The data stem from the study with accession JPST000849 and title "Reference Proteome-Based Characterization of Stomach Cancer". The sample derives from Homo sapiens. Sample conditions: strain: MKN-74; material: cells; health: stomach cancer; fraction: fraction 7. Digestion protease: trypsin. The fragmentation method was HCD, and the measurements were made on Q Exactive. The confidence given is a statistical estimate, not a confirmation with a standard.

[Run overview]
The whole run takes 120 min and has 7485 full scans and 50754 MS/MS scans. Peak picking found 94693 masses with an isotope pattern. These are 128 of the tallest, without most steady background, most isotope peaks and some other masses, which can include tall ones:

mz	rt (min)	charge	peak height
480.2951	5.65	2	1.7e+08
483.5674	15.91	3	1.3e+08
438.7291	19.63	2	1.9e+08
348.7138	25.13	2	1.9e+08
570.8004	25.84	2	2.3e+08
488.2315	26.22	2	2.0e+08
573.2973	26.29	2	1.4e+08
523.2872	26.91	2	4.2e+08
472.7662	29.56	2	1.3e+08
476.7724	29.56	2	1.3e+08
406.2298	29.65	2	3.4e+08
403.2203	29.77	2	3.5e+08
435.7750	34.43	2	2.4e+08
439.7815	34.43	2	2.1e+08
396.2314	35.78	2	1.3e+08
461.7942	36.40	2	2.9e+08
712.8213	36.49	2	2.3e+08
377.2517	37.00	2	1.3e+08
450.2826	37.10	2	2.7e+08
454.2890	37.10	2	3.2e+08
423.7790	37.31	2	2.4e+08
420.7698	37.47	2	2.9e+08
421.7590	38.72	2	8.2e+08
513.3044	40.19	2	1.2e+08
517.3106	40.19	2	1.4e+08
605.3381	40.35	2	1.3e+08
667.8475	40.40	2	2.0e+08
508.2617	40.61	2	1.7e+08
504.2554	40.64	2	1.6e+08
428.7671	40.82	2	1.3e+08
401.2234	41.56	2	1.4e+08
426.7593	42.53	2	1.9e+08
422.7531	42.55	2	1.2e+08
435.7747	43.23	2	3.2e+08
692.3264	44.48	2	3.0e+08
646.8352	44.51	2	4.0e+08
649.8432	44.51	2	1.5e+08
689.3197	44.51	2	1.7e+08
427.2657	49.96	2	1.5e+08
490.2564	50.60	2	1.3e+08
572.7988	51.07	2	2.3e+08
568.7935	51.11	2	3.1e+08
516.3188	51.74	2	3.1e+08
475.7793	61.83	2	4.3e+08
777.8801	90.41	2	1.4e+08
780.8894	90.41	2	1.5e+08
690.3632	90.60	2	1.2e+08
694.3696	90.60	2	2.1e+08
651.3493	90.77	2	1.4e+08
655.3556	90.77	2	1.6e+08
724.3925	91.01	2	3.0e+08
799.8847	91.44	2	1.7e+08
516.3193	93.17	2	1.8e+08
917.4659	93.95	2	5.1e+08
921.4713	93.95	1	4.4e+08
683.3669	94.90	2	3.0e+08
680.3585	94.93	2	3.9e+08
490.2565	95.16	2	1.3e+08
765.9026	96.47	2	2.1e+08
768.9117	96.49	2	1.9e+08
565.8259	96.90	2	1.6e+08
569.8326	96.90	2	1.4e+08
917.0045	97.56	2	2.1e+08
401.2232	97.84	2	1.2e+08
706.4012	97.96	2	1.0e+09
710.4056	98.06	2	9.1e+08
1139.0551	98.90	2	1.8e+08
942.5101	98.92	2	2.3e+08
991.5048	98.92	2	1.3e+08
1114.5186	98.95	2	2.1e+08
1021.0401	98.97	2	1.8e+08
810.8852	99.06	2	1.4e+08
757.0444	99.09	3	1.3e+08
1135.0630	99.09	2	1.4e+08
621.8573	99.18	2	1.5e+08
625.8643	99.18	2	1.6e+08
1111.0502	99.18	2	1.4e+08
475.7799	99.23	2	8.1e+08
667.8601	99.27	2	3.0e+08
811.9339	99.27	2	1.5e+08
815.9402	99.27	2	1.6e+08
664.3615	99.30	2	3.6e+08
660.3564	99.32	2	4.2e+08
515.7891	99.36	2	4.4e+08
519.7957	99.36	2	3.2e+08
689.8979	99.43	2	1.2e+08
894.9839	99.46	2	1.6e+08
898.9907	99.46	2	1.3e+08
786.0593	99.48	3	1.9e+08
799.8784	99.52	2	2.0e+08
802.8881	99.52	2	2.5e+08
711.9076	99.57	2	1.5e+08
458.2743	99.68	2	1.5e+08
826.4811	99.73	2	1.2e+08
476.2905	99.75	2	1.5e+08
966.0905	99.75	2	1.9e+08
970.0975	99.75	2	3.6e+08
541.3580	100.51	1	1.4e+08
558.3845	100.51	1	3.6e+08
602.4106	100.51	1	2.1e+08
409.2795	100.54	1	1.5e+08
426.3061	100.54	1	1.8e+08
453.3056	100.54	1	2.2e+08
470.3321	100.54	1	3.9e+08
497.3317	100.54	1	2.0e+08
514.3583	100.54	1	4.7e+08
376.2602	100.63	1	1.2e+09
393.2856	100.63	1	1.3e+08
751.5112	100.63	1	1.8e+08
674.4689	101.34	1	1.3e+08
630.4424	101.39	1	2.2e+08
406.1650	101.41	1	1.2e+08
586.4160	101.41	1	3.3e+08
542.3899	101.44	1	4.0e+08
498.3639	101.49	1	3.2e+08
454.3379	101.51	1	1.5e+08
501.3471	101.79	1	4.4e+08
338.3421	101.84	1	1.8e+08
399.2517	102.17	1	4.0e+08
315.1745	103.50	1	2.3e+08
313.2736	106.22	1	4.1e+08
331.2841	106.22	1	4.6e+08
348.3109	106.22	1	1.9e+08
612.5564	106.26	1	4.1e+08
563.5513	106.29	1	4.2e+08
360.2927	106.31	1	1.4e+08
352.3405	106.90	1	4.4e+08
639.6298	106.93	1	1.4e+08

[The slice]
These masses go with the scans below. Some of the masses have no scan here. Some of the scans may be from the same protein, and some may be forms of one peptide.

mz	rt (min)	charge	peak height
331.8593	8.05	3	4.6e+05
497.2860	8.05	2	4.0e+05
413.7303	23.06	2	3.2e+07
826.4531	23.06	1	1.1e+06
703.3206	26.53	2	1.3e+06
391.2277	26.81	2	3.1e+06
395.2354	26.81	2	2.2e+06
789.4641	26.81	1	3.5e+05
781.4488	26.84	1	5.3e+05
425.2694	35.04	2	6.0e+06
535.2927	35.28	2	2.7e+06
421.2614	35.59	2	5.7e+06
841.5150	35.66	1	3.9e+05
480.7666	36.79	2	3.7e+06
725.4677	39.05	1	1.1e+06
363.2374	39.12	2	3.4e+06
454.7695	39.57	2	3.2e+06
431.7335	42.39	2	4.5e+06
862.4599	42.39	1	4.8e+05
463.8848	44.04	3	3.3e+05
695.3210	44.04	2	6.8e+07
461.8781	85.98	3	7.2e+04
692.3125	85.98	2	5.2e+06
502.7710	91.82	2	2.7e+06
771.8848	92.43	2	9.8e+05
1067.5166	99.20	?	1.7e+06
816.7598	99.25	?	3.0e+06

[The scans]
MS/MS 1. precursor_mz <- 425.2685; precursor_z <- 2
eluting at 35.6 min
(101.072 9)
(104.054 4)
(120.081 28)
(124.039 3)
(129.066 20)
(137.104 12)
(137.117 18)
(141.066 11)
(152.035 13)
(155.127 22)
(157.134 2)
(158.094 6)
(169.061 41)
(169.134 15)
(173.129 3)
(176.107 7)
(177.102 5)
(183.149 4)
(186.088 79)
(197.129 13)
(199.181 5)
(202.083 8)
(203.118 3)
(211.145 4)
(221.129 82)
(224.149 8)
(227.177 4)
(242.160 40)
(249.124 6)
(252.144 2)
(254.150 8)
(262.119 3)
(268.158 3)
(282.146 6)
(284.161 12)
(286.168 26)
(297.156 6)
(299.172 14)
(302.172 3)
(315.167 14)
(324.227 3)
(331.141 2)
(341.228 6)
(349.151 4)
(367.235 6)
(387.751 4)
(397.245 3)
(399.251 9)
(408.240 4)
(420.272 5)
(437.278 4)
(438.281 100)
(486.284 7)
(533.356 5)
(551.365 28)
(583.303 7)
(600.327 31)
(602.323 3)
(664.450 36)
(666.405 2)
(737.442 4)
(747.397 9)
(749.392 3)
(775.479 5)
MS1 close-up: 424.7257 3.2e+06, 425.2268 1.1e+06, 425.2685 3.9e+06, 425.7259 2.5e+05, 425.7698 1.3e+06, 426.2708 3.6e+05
Interpreted peaks: 155.127 = y1; 242.160 = y2; 341.228 = y3; 438.281 = y4; 551.365 = y5; 664.450 = y6; 186.088 = b2; 299.172 = b3; 137.117 = y1-H2O; 224.149 = y2-H2O; 420.272 = y4-H2O; 533.356 = y5-H2O; 775.479 = y7-NH3; 387.751 = y7-H2O²⁺; 169.061 = b2-NH3; 282.146 = b3-NH3; 158.094 = a2; 169.134 = int PV-CO; 183.149 = int LP-CO; 197.129 = int PV; 199.181 = int LL-CO; 211.145 = int LP; 227.177 = int LL; 284.161 = int PVS; 324.227 = int LLP; 397.245 = int LPVS; 101.072 = Q immonium
Interpretation: GQLLPVSK[+8.0142] - 99%
Protein: Epiplakin (EPPK1, P58107)

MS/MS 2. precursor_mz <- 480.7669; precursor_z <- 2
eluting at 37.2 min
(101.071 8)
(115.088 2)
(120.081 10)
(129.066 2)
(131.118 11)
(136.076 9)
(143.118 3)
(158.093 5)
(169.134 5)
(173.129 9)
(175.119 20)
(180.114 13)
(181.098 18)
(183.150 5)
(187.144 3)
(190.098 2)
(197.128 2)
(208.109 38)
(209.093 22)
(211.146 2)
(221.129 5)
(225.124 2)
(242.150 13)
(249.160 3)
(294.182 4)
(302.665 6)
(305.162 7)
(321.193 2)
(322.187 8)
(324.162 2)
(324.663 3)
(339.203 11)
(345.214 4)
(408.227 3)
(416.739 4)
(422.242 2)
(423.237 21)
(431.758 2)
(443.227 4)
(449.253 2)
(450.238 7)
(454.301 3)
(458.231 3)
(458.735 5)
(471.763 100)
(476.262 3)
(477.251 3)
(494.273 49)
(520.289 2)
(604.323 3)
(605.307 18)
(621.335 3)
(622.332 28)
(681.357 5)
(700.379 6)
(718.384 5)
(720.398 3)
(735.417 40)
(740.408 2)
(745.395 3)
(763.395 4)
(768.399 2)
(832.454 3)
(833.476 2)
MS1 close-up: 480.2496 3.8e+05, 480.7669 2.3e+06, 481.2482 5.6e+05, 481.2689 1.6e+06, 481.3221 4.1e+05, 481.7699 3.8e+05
Interpreted peaks: 175.119 = y1; 322.187 = y2; 423.237 = y3; 494.273 = y4; 622.332 = y5; 735.417 = y6; 416.739 = y7²⁺; 339.203 = b3; 158.093 = y1-NH3; 305.162 = y2-NH3; 476.262 = y4-H2O; 477.251 = y4-NH3; 604.323 = y5-H2O; 605.307 = y5-NH3; 302.665 = y5-H2O²⁺; 718.384 = y6-NH3; 408.227 = y7-NH3²⁺; 208.109 = b2-H2O; 209.093 = b2-NH3; 321.193 = b3-H2O; 449.253 = b4-H2O; 450.238 = b4-NH3; 520.289 = b5-H2O; 621.335 = b6-H2O; 768.399 = b7-H2O; 101.071 = a1; 471.763 = p-H2O²⁺; 183.150 = int PL-CO; 211.146 = int PL; 242.150 = int LQ; 120.081 = F immonium
Interpretation: QPLQATFR - 99%
Protein: Epiplakin (EPPK1, P58107)

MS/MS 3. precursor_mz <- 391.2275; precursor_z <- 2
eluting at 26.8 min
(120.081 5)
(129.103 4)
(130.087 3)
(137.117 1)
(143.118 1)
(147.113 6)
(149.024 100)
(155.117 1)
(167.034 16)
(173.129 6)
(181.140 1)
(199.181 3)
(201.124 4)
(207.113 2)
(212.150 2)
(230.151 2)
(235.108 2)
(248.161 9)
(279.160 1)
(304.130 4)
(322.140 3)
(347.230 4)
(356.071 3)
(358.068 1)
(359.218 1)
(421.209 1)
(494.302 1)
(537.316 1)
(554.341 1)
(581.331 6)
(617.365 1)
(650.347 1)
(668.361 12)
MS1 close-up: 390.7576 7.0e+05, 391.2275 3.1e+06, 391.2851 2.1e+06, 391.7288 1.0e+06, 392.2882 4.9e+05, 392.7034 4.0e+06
Interpreted peaks: 147.113 = y1; 248.161 = y2; 347.230 = y3; 494.302 = y4; 581.331 = y5; 668.361 = y6; 201.124 = b2; 129.103 = y1-H2O; 130.087 = y1-NH3; 230.151 = y2-H2O; 650.347 = y6-H2O; 173.129 = a2; 304.130 = int SSF-H2O; 322.140 = int SSF; 421.209 = int SSFV; 120.081 = F immonium
Interpretation: LSSFVTK - 99%
Protein: Multifunctional protein CAD (CAD, P27708) (or a close relative)

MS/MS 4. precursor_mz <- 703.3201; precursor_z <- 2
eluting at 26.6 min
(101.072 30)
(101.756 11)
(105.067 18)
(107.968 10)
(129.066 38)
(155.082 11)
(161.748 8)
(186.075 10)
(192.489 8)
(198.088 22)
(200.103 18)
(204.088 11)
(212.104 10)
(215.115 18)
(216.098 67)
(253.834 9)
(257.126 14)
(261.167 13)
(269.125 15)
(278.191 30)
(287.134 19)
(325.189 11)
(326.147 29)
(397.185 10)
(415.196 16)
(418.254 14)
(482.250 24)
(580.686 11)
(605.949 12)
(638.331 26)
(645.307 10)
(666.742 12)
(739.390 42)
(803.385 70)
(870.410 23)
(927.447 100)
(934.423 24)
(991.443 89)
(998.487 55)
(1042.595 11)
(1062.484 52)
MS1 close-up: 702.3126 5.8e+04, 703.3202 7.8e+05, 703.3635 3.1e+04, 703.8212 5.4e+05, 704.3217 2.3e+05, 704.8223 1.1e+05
Interpreted peaks: 278.191 = y2; 482.250 = y4; 645.307 = y5; 803.385 = y7; 934.423 = y8; 991.443 = y9; 1062.484 = y10; 129.066 = b2; 216.098 = b3; 415.196 = b5; 261.167 = y2-NH3; 418.254 = y4-CH4SO; 927.447 = y9-CH4SO; 998.487 = y10-CH4SO; 198.088 = b3-H2O; 326.147 = b4-H2O; 397.185 = b5-H2O; 101.072 = a2; 200.103 = int QA; 257.126 = int QAG; 269.125 = int ASQ-H2O; 287.134 = int ASQ
Interpretation: GASQAGMTGYGM[+15.9949]PR[+6.0201] - 99%
Protein: Transgelin-2 (TAGLN2, P37802) (or a close relative)

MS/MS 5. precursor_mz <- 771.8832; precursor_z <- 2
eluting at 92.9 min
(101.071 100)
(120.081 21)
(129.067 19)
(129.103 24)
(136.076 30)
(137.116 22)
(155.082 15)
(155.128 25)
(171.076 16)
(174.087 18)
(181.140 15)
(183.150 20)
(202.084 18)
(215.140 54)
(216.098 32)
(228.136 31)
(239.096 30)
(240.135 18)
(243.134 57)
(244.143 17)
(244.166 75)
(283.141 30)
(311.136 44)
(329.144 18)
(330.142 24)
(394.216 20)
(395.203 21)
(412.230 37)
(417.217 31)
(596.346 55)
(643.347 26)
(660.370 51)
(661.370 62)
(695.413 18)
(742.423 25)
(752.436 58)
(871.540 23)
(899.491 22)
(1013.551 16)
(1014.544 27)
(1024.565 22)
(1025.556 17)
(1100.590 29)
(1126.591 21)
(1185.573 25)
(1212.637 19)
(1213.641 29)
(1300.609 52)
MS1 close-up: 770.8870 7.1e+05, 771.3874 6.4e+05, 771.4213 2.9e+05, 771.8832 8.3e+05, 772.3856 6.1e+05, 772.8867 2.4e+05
Interpreted peaks: 155.128 = y1; 412.230 = y3; 596.346 = y5; 695.413 = y6; 752.436 = y7; 899.491 = y8; 1014.544 = y9; 1300.609 = y12; 243.134 = b2; 137.116 = y1-H2O; 394.216 = y3-H2O; 395.203 = y3-NH3; 215.140 = a2; 101.071 = Q immonium; 120.081 = F immonium
Interpretation: IEDGNDFGVAIQEK[+8.0142] - 99%
Protein: Proteasome activator complex subunit 2 (PSME2, Q9UL46)

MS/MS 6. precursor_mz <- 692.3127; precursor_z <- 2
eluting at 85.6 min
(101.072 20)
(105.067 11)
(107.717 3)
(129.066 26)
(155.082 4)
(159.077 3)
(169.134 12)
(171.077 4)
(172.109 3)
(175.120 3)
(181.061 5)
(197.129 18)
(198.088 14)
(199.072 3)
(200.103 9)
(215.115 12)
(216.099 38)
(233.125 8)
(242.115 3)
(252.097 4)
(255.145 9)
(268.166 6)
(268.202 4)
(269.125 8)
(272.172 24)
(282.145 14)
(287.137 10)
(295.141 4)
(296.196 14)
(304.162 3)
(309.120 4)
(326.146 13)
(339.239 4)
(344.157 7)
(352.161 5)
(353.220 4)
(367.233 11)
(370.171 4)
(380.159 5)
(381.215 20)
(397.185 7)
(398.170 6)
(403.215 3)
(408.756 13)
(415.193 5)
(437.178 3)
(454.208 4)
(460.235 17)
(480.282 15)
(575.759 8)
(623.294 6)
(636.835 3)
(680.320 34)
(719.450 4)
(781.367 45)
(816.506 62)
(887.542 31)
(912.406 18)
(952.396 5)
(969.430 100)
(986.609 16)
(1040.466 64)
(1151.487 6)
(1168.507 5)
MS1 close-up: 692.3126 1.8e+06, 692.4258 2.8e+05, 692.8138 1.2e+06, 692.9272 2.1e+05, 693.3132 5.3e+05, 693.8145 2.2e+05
Compared with scan 4, this peptide measures about 22.01 Da lighter. The peaks in common include that scan's b2, b3 and b5. Moved by the same mass: that scan's y4 to 460.235, y5 to 623.294, y7 to 781.367, y8 to 912.406, y9 to 969.430.
Interpreted peaks: 175.120 = y1; 272.172 = y2; 403.215 = y3; 460.235 = y4; 623.294 = y5; 680.320 = y6; 781.367 = y7; 912.406 = y8; 969.430 = y9; 1040.466 = y10; 129.066 = b2; 216.099 = b3; 344.157 = b4; 415.193 = b5; 255.145 = y2-NH3; 952.396 = y9-NH3; 1151.487 = y11-NH3; 575.759 = y11-H2O²⁺; 198.088 = b3-H2O; 326.146 = b4-H2O; 397.185 = b5-H2O; 398.170 = b5-NH3; 454.208 = b6-H2O; 101.072 = a2; 159.077 = int AS; 172.109 = int QA-CO; 200.103 = int QA; 269.125 = int ASQ-H2O; 287.137 = int ASQ
Interpretation: GASQAGMTGYGMPR - 99%
Protein: Transgelin-2 (TAGLN2, P37802) (or a close relative)

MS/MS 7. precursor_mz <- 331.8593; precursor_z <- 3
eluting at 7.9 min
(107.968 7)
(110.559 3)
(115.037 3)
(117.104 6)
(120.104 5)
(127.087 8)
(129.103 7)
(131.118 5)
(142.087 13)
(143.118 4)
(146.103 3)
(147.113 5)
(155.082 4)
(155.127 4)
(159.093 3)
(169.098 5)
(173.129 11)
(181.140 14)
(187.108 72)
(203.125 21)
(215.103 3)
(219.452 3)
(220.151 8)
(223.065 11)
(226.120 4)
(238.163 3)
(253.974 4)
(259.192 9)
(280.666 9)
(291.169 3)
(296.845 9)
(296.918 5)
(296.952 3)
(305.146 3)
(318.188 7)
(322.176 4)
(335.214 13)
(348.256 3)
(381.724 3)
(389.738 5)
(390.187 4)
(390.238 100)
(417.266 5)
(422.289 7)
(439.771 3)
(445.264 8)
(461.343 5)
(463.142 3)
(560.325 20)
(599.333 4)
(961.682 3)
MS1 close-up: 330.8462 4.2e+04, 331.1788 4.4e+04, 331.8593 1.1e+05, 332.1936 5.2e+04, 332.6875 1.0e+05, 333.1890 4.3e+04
Interpreted peaks: 181.140 = y1; 238.163 = y2; 335.214 = y3; 560.325 = y5; 280.666 = y5²⁺; 390.238 = y7²⁺; 439.771 = y8²⁺; 215.103 = b2; 220.151 = y2-H2O; 318.188 = y3-NH3; 445.264 = y4-H2O; 381.724 = y7-NH3²⁺; 187.108 = a2; 127.087 = int PG-CO; 155.082 = int PG; 226.120 = int PQ
Interpretation: DVGR[+6.0201]PQPGR[+6.0201] - 99%
Protein: Transgelin-2 (TAGLN2, P37802)

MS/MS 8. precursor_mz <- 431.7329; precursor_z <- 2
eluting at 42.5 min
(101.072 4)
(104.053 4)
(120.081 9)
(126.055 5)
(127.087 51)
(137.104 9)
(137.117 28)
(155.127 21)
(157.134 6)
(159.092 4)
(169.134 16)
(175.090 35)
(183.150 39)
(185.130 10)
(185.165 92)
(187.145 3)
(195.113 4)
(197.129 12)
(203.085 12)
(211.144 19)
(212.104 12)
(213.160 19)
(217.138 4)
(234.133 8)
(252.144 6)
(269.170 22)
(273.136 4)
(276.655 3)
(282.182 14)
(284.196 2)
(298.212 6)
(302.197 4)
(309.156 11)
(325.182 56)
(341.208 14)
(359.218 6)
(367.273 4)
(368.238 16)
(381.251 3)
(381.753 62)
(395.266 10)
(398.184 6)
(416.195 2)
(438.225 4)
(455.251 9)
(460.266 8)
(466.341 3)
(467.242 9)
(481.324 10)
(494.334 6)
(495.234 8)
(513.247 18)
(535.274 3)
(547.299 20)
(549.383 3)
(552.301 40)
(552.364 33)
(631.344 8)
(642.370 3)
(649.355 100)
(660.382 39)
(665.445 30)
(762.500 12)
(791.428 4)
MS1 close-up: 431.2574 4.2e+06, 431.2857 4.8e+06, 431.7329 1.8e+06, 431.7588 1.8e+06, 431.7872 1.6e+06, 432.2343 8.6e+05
Interpreted peaks: 155.127 = y1; 302.197 = y2; 359.218 = y3; 460.266 = y4; 547.299 = y5; 660.382 = y6; 791.428 = y7; 203.085 = b2; 137.117 = y1-H2O; 341.208 = y3-H2O; 642.370 = y6-H2O; 175.090 = a2; 104.053 = M immonium; 120.081 = F immonium
Interpretation: AMLSTGFK[+8.0142] - 99%
Protein: Multifunctional protein CAD (CAD, P27708) (or a close relative)

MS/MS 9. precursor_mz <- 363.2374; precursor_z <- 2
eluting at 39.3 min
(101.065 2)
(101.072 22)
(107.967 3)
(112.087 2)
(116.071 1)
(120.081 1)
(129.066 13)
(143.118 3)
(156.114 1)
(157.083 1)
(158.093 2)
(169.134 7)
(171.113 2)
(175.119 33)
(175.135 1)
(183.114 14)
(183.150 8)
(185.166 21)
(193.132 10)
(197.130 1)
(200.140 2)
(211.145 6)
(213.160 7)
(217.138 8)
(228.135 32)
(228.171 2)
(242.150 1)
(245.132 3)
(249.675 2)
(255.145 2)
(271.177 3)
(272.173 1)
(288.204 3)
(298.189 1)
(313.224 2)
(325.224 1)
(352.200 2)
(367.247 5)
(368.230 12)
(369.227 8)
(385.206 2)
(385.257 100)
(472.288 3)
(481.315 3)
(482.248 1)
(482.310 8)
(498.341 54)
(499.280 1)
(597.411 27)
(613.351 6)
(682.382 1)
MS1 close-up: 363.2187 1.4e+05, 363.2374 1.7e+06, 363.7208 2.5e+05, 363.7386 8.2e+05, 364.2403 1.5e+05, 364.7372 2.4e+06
Interpreted peaks: 175.119 = y1; 288.204 = y2; 385.257 = y3; 498.341 = y4; 249.675 = y4²⁺; 597.411 = y5; 129.066 = b2; 228.135 = b3; 158.093 = y1-NH3; 271.177 = y2-NH3; 367.247 = y3-H2O; 368.230 = y3-NH3; 481.315 = y4-NH3; 101.072 = a2; 200.140 = a3; 143.118 = int AV-CO; 171.113 = int AV; 183.150 = int LP-CO; 185.166 = int VL-CO; 211.145 = int LP; 213.160 = int VL; 112.087 = R-NH3 immonium
Interpretation: GAVLPIR - 99%
Protein: S-adenosylmethionine synthase isoform type-2 (MAT2A, P31153)

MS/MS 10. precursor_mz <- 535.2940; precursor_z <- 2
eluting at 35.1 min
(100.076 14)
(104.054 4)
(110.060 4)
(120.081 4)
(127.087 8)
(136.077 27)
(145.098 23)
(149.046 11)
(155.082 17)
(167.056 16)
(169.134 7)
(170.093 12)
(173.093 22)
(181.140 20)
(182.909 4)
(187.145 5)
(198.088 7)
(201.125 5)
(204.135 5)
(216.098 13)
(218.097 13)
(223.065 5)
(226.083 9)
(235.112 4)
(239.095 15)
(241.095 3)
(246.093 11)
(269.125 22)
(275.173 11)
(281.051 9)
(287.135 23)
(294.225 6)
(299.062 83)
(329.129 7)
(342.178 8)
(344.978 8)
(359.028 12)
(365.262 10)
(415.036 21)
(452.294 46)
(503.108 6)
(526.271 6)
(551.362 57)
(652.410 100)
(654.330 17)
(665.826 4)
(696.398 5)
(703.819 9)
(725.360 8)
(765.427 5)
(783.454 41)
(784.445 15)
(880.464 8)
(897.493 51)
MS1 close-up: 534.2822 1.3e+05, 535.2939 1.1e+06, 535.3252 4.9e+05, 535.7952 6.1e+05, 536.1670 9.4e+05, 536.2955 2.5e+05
Interpreted peaks: 181.140 = y1; 294.225 = y2; 365.262 = y3; 452.294 = y4; 551.362 = y5; 652.410 = y6; 783.454 = y7; 897.493 = y8; 173.093 = b2; 287.135 = b3; 880.464 = y8-NH3; 155.082 = b2-H2O; 269.125 = b3-H2O; 145.098 = a2; 198.088 = int TN-H2O; 201.125 = int TV; 216.098 = int TN; 218.097 = int NM-CO; 246.093 = int NM; 104.054 = M immonium
Interpretation: ATNMTVSAIR[+6.0201] - 99%
Protein: Carnitine O-palmitoyltransferase 2, mitochondrial (CPT2, P23786)

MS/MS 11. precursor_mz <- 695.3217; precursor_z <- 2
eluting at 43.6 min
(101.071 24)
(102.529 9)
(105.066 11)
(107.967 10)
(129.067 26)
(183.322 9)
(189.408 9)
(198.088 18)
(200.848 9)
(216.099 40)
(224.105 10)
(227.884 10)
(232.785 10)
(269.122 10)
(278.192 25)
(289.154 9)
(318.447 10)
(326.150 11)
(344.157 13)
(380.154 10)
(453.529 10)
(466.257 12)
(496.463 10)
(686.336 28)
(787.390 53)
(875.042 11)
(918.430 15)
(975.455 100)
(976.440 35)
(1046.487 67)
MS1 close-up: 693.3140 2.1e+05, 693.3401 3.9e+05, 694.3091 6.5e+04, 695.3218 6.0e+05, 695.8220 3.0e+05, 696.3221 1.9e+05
Relative to scan 6, this peptide measures about 6.02 Da heavier. Recurring here: that scan's b2, b3 and b4. Moved by the same mass: that scan's y2 to 278.192, y4 to 466.257, y6 to 686.336, y7 to 787.390, y8 to 918.430.
Interpreted peaks: 278.192 = y2; 466.257 = y4; 686.336 = y6; 787.390 = y7; 918.430 = y8; 975.455 = y9; 1046.487 = y10; 129.067 = b2; 216.099 = b3; 344.157 = b4; 198.088 = b3-H2O; 326.150 = b4-H2O; 101.071 = a2
Interpretation: GASQAGMTGYGMPR[+6.0201] - 99%
Protein: Transgelin-2 (TAGLN2, P37802) (or a close relative)

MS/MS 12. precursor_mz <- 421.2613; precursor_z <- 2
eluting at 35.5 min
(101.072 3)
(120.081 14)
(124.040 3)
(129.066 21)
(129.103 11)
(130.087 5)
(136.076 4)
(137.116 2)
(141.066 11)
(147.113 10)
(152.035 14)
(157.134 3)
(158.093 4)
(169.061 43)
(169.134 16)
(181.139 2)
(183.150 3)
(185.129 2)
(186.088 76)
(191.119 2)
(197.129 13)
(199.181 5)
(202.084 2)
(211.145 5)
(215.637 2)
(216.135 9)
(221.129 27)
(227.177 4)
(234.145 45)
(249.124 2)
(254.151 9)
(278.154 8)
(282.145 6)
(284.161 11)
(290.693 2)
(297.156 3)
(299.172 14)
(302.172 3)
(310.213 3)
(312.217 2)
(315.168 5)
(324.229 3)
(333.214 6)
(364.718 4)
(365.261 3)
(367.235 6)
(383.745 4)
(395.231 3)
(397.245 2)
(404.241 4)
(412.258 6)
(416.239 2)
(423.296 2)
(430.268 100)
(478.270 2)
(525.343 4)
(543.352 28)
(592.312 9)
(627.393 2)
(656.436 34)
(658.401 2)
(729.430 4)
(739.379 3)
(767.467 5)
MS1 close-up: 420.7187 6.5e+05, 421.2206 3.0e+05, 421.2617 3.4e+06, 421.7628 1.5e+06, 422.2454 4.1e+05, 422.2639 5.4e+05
Compared with scan 1, this peptide measures about 8.01 Da lighter. Recurring here: scan 1's b2 and b3. Moved by the same mass: scan 1's y1 to 147.113, y2 to 234.145, y3 to 333.214, y4 to 430.268, y5 to 543.352.
Interpreted peaks: 147.113 = y1; 234.145 = y2; 333.214 = y3; 430.268 = y4; 215.637 = y4²⁺; 543.352 = y5; 656.436 = y6; 186.088 = b2; 299.172 = b3; 412.258 = b4; 129.103 = y1-H2O; 130.087 = y1-NH3; 216.135 = y2-H2O; 525.343 = y5-H2O; 767.467 = y7-NH3; 383.745 = y7-H2O²⁺; 169.061 = b2-NH3; 282.145 = b3-NH3; 395.231 = b4-NH3; 158.093 = a2; 169.134 = int PV-CO; 183.150 = int LP-CO; 197.129 = int PV; 199.181 = int LL-CO; 211.145 = int LP; 227.177 = int LL; 284.161 = int PVS; 310.213 = int LPV; 324.229 = int LLP; 397.245 = int LPVS; 423.296 = int LLPV; 101.072 = Q immonium
Interpretation: GQLLPVSK - 99%
Protein: Epiplakin (EPPK1, P58107)

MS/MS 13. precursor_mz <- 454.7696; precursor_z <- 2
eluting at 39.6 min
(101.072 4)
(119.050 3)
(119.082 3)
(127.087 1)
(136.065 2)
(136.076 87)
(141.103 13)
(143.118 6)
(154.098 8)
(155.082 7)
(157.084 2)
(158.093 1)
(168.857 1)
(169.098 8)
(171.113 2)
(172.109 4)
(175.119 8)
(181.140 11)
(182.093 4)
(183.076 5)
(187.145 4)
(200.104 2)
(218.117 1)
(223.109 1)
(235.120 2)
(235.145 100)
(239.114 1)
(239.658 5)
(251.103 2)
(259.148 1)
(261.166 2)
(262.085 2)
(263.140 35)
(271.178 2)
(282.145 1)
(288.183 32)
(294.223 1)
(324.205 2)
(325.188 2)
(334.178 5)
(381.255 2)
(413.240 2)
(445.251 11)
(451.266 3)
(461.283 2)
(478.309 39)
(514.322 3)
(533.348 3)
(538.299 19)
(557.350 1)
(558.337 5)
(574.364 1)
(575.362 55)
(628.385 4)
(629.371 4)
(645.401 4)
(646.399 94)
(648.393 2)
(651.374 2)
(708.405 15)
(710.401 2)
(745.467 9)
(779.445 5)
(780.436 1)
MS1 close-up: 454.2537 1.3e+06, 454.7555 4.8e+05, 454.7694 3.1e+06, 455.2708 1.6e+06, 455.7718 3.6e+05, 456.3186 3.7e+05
Interpreted peaks: 181.140 = y1; 294.223 = y2; 381.255 = y3; 478.309 = y4; 239.658 = y4²⁺; 575.362 = y5; 288.183 = y5²⁺; 646.399 = y6; 745.467 = y7; 263.140 = b2; 334.178 = b3; 461.283 = y4-NH3; 557.350 = y5-H2O; 558.337 = y5-NH3; 628.385 = y6-H2O; 629.371 = y6-NH3; 235.145 = a2; 141.103 = int AP-CO; 143.118 = int VA-CO; 169.098 = int AP; 171.113 = int VA; 282.145 = int PPS; 136.076 = Y immonium
Interpretation: YVAPPSLR[+6.0201] - 99%
Protein: Multifunctional protein CAD (CAD, P27708)

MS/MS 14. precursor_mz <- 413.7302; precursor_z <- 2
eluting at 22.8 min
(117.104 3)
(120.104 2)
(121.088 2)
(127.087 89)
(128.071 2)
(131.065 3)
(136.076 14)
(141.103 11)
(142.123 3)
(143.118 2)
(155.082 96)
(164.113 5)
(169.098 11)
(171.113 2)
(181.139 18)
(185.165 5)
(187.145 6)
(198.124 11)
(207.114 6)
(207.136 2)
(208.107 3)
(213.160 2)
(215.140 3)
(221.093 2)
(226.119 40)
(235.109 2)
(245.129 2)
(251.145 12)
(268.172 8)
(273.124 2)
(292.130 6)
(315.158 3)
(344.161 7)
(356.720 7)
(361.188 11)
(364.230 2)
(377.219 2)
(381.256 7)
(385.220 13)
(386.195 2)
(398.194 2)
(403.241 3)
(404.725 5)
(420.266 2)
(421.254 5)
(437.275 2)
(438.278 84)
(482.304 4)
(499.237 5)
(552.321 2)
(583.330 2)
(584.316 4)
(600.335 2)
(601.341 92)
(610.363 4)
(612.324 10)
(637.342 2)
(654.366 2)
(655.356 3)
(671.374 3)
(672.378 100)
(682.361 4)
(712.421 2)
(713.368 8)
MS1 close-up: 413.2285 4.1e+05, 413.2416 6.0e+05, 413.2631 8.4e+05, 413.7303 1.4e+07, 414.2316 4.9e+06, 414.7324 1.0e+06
Interpreted peaks: 181.139 = y1; 268.172 = y2; 381.256 = y3; 438.278 = y4; 601.341 = y5; 672.378 = y6; 385.220 = y7²⁺; 155.082 = b2; 226.119 = b3; 164.113 = y1-NH3; 251.145 = y2-NH3; 364.230 = y3-NH3; 420.266 = y4-H2O; 421.254 = y4-NH3; 583.330 = y5-H2O; 584.316 = y5-NH3; 654.366 = y6-H2O; 655.356 = y6-NH3; 208.107 = b3-H2O; 127.087 = a2; 198.124 = a3; 404.725 = p-H2O²⁺; 141.103 = int PA-CO; 143.118 = int GL-CO; 169.098 = int PA; 171.113 = int GL; 207.114 = int AY-CO; 221.093 = int YG; 235.109 = int AY; 292.130 = int AYG; 136.076 = Y immonium
Interpretation: GPAYGLSR[+6.0201] - 99%
Protein: Transgelin-2 (TAGLN2, P37802)

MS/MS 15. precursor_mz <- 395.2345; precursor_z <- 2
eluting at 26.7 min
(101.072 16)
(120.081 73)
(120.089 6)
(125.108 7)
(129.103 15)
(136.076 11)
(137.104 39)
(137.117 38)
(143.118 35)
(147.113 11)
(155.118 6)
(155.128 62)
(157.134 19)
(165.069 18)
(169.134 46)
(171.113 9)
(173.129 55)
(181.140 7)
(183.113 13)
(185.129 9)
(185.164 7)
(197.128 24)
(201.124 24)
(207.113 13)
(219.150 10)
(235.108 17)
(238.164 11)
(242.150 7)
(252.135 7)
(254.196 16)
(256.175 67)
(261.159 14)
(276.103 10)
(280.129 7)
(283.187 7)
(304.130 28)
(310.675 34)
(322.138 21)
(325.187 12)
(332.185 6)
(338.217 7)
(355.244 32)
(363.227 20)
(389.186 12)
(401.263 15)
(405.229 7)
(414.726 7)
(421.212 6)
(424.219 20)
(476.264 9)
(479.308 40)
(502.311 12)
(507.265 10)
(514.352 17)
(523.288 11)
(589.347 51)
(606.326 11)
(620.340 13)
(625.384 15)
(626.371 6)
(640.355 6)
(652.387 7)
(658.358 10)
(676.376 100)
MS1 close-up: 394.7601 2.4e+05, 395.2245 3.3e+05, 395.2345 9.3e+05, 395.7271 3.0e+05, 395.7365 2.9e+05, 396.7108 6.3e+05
Against scan 3, the neutral mass is about 8.01 Da heavier. The peaks in common include scan 3's b2. Moved by the same mass: scan 3's y1 to 155.128, y2 to 256.175, y3 to 355.244, y4 to 502.311, y5 to 589.347.
Interpreted peaks: 155.128 = y1; 256.175 = y2; 355.244 = y3; 502.311 = y4; 589.347 = y5; 676.376 = y6; 201.124 = b2; 137.117 = y1-H2O; 238.164 = y2-H2O; 338.217 = y3-NH3; 658.358 = y6-H2O; 183.113 = b2-H2O; 173.129 = a2; 207.113 = int SF-CO; 235.108 = int SF; 304.130 = int SSF-H2O; 322.138 = int SSF; 421.212 = int SSFV; 120.081 = F immonium
Interpretation: LSSFVTK[+8.0142] - 99%
Protein: Multifunctional protein CAD (CAD, P27708) (or a close relative)

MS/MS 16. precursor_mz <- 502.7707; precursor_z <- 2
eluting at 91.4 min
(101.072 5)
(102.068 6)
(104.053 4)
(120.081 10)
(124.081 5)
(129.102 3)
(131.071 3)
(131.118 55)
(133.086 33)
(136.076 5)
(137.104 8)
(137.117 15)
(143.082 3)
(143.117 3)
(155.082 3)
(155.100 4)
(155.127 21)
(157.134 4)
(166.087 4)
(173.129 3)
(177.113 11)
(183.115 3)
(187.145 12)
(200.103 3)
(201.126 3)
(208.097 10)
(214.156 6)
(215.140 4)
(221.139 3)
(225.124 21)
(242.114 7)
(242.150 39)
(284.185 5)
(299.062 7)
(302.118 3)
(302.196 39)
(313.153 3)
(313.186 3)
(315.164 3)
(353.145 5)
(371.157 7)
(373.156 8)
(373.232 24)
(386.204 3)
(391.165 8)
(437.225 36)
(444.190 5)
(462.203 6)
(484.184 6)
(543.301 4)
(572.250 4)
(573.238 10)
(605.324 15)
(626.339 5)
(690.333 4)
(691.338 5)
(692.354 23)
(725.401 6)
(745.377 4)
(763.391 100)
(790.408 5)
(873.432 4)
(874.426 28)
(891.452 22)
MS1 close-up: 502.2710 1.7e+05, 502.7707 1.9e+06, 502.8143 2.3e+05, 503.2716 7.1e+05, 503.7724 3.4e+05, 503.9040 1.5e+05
Interpreted peaks: 155.127 = y1; 302.196 = y2; 373.232 = y3; 605.324 = y5; 692.354 = y6; 763.391 = y7; 891.452 = y8; 242.150 = b2; 313.186 = b3; 137.117 = y1-H2O; 284.185 = y2-H2O; 745.377 = y7-H2O; 873.432 = y8-H2O; 874.426 = y8-NH3; 437.225 = y8-H2O²⁺; 225.124 = b2-NH3; 214.156 = a2; 200.103 = int QA; 391.165 = int ASTM; 101.072 = Q immonium; 104.053 = M immonium; 120.081 = F immonium
Interpretation: IQASTMAFK[+8.0142] - 99%
Protein: Transgelin-2 (TAGLN2, P37802)

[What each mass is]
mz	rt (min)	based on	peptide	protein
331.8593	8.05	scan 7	DVGR[+6.0201]PQPGR[+6.0201]	TAGLN2
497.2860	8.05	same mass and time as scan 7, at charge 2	DVGR[+6.0201]PQPGR[+6.0201]	TAGLN2
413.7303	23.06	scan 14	GPAYGLSR[+6.0201]	TAGLN2
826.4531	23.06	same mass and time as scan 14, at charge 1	GPAYGLSR[+6.0201]	TAGLN2
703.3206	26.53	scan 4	GASQAGMTGYGM[+15.9949]PR[+6.0201]	TAGLN2 (or a close relative)
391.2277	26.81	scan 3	LSSFVTK	CAD (or a close relative)
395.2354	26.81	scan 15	LSSFVTK[+8.0142]	CAD (or a close relative)
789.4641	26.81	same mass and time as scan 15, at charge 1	LSSFVTK[+8.0142]	CAD (or a close relative)
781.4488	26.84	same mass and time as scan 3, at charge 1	LSSFVTK	CAD (or a close relative)
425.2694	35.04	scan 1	GQLLPVSK[+8.0142]	EPPK1
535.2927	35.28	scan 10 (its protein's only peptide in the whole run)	ATNMTVSAIR[+6.0201]	CPT2 (rests on one peptide)
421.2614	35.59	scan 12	GQLLPVSK	EPPK1
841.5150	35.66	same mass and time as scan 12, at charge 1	GQLLPVSK	EPPK1
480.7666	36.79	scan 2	QPLQATFR	EPPK1
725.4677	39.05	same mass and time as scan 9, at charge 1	GAVLPIR	MAT2A
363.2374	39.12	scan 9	GAVLPIR	MAT2A
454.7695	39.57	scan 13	YVAPPSLR[+6.0201]	CAD
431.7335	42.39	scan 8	AMLSTGFK[+8.0142]	CAD (or a close relative)
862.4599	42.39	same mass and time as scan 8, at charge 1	AMLSTGFK[+8.0142]	CAD (or a close relative)
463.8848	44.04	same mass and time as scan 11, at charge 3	GASQAGMTGYGMPR[+6.0201]	TAGLN2 (or a close relative)
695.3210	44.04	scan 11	GASQAGMTGYGMPR[+6.0201]	TAGLN2 (or a close relative)
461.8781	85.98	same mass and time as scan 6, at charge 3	GASQAGMTGYGMPR	TAGLN2 (or a close relative)
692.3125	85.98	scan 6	GASQAGMTGYGMPR	TAGLN2 (or a close relative)
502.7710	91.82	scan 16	IQASTMAFK[+8.0142]	TAGLN2
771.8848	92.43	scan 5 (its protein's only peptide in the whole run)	IEDGNDFGVAIQEK[+8.0142]	PSME2 (rests on one peptide)
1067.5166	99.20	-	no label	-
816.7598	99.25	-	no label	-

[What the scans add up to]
- Scans 1, 2 and 12: 2 peptides of Epiplakin (EPPK1, P58107). These scans cover residues 90-97 and 1515-1522 of its 5088 residues.
- Scans 3, 8, 13 and 15: 3 peptides of Multifunctional protein CAD (CAD, P27708). These scans cover residues 1302-1309, 1405-1411 and 2103-2110 of its 2225 residues. 2 of the peptides could also come from a close relative.
- Scans 4, 6, 7, 11, 14 and 16: 4 peptides of Transgelin-2 (TAGLN2, P37802). These scans cover residues 5-12, 41-49, 80-88 and 183-196 of its 199 residues. 1 of the peptides could also come from a close relative.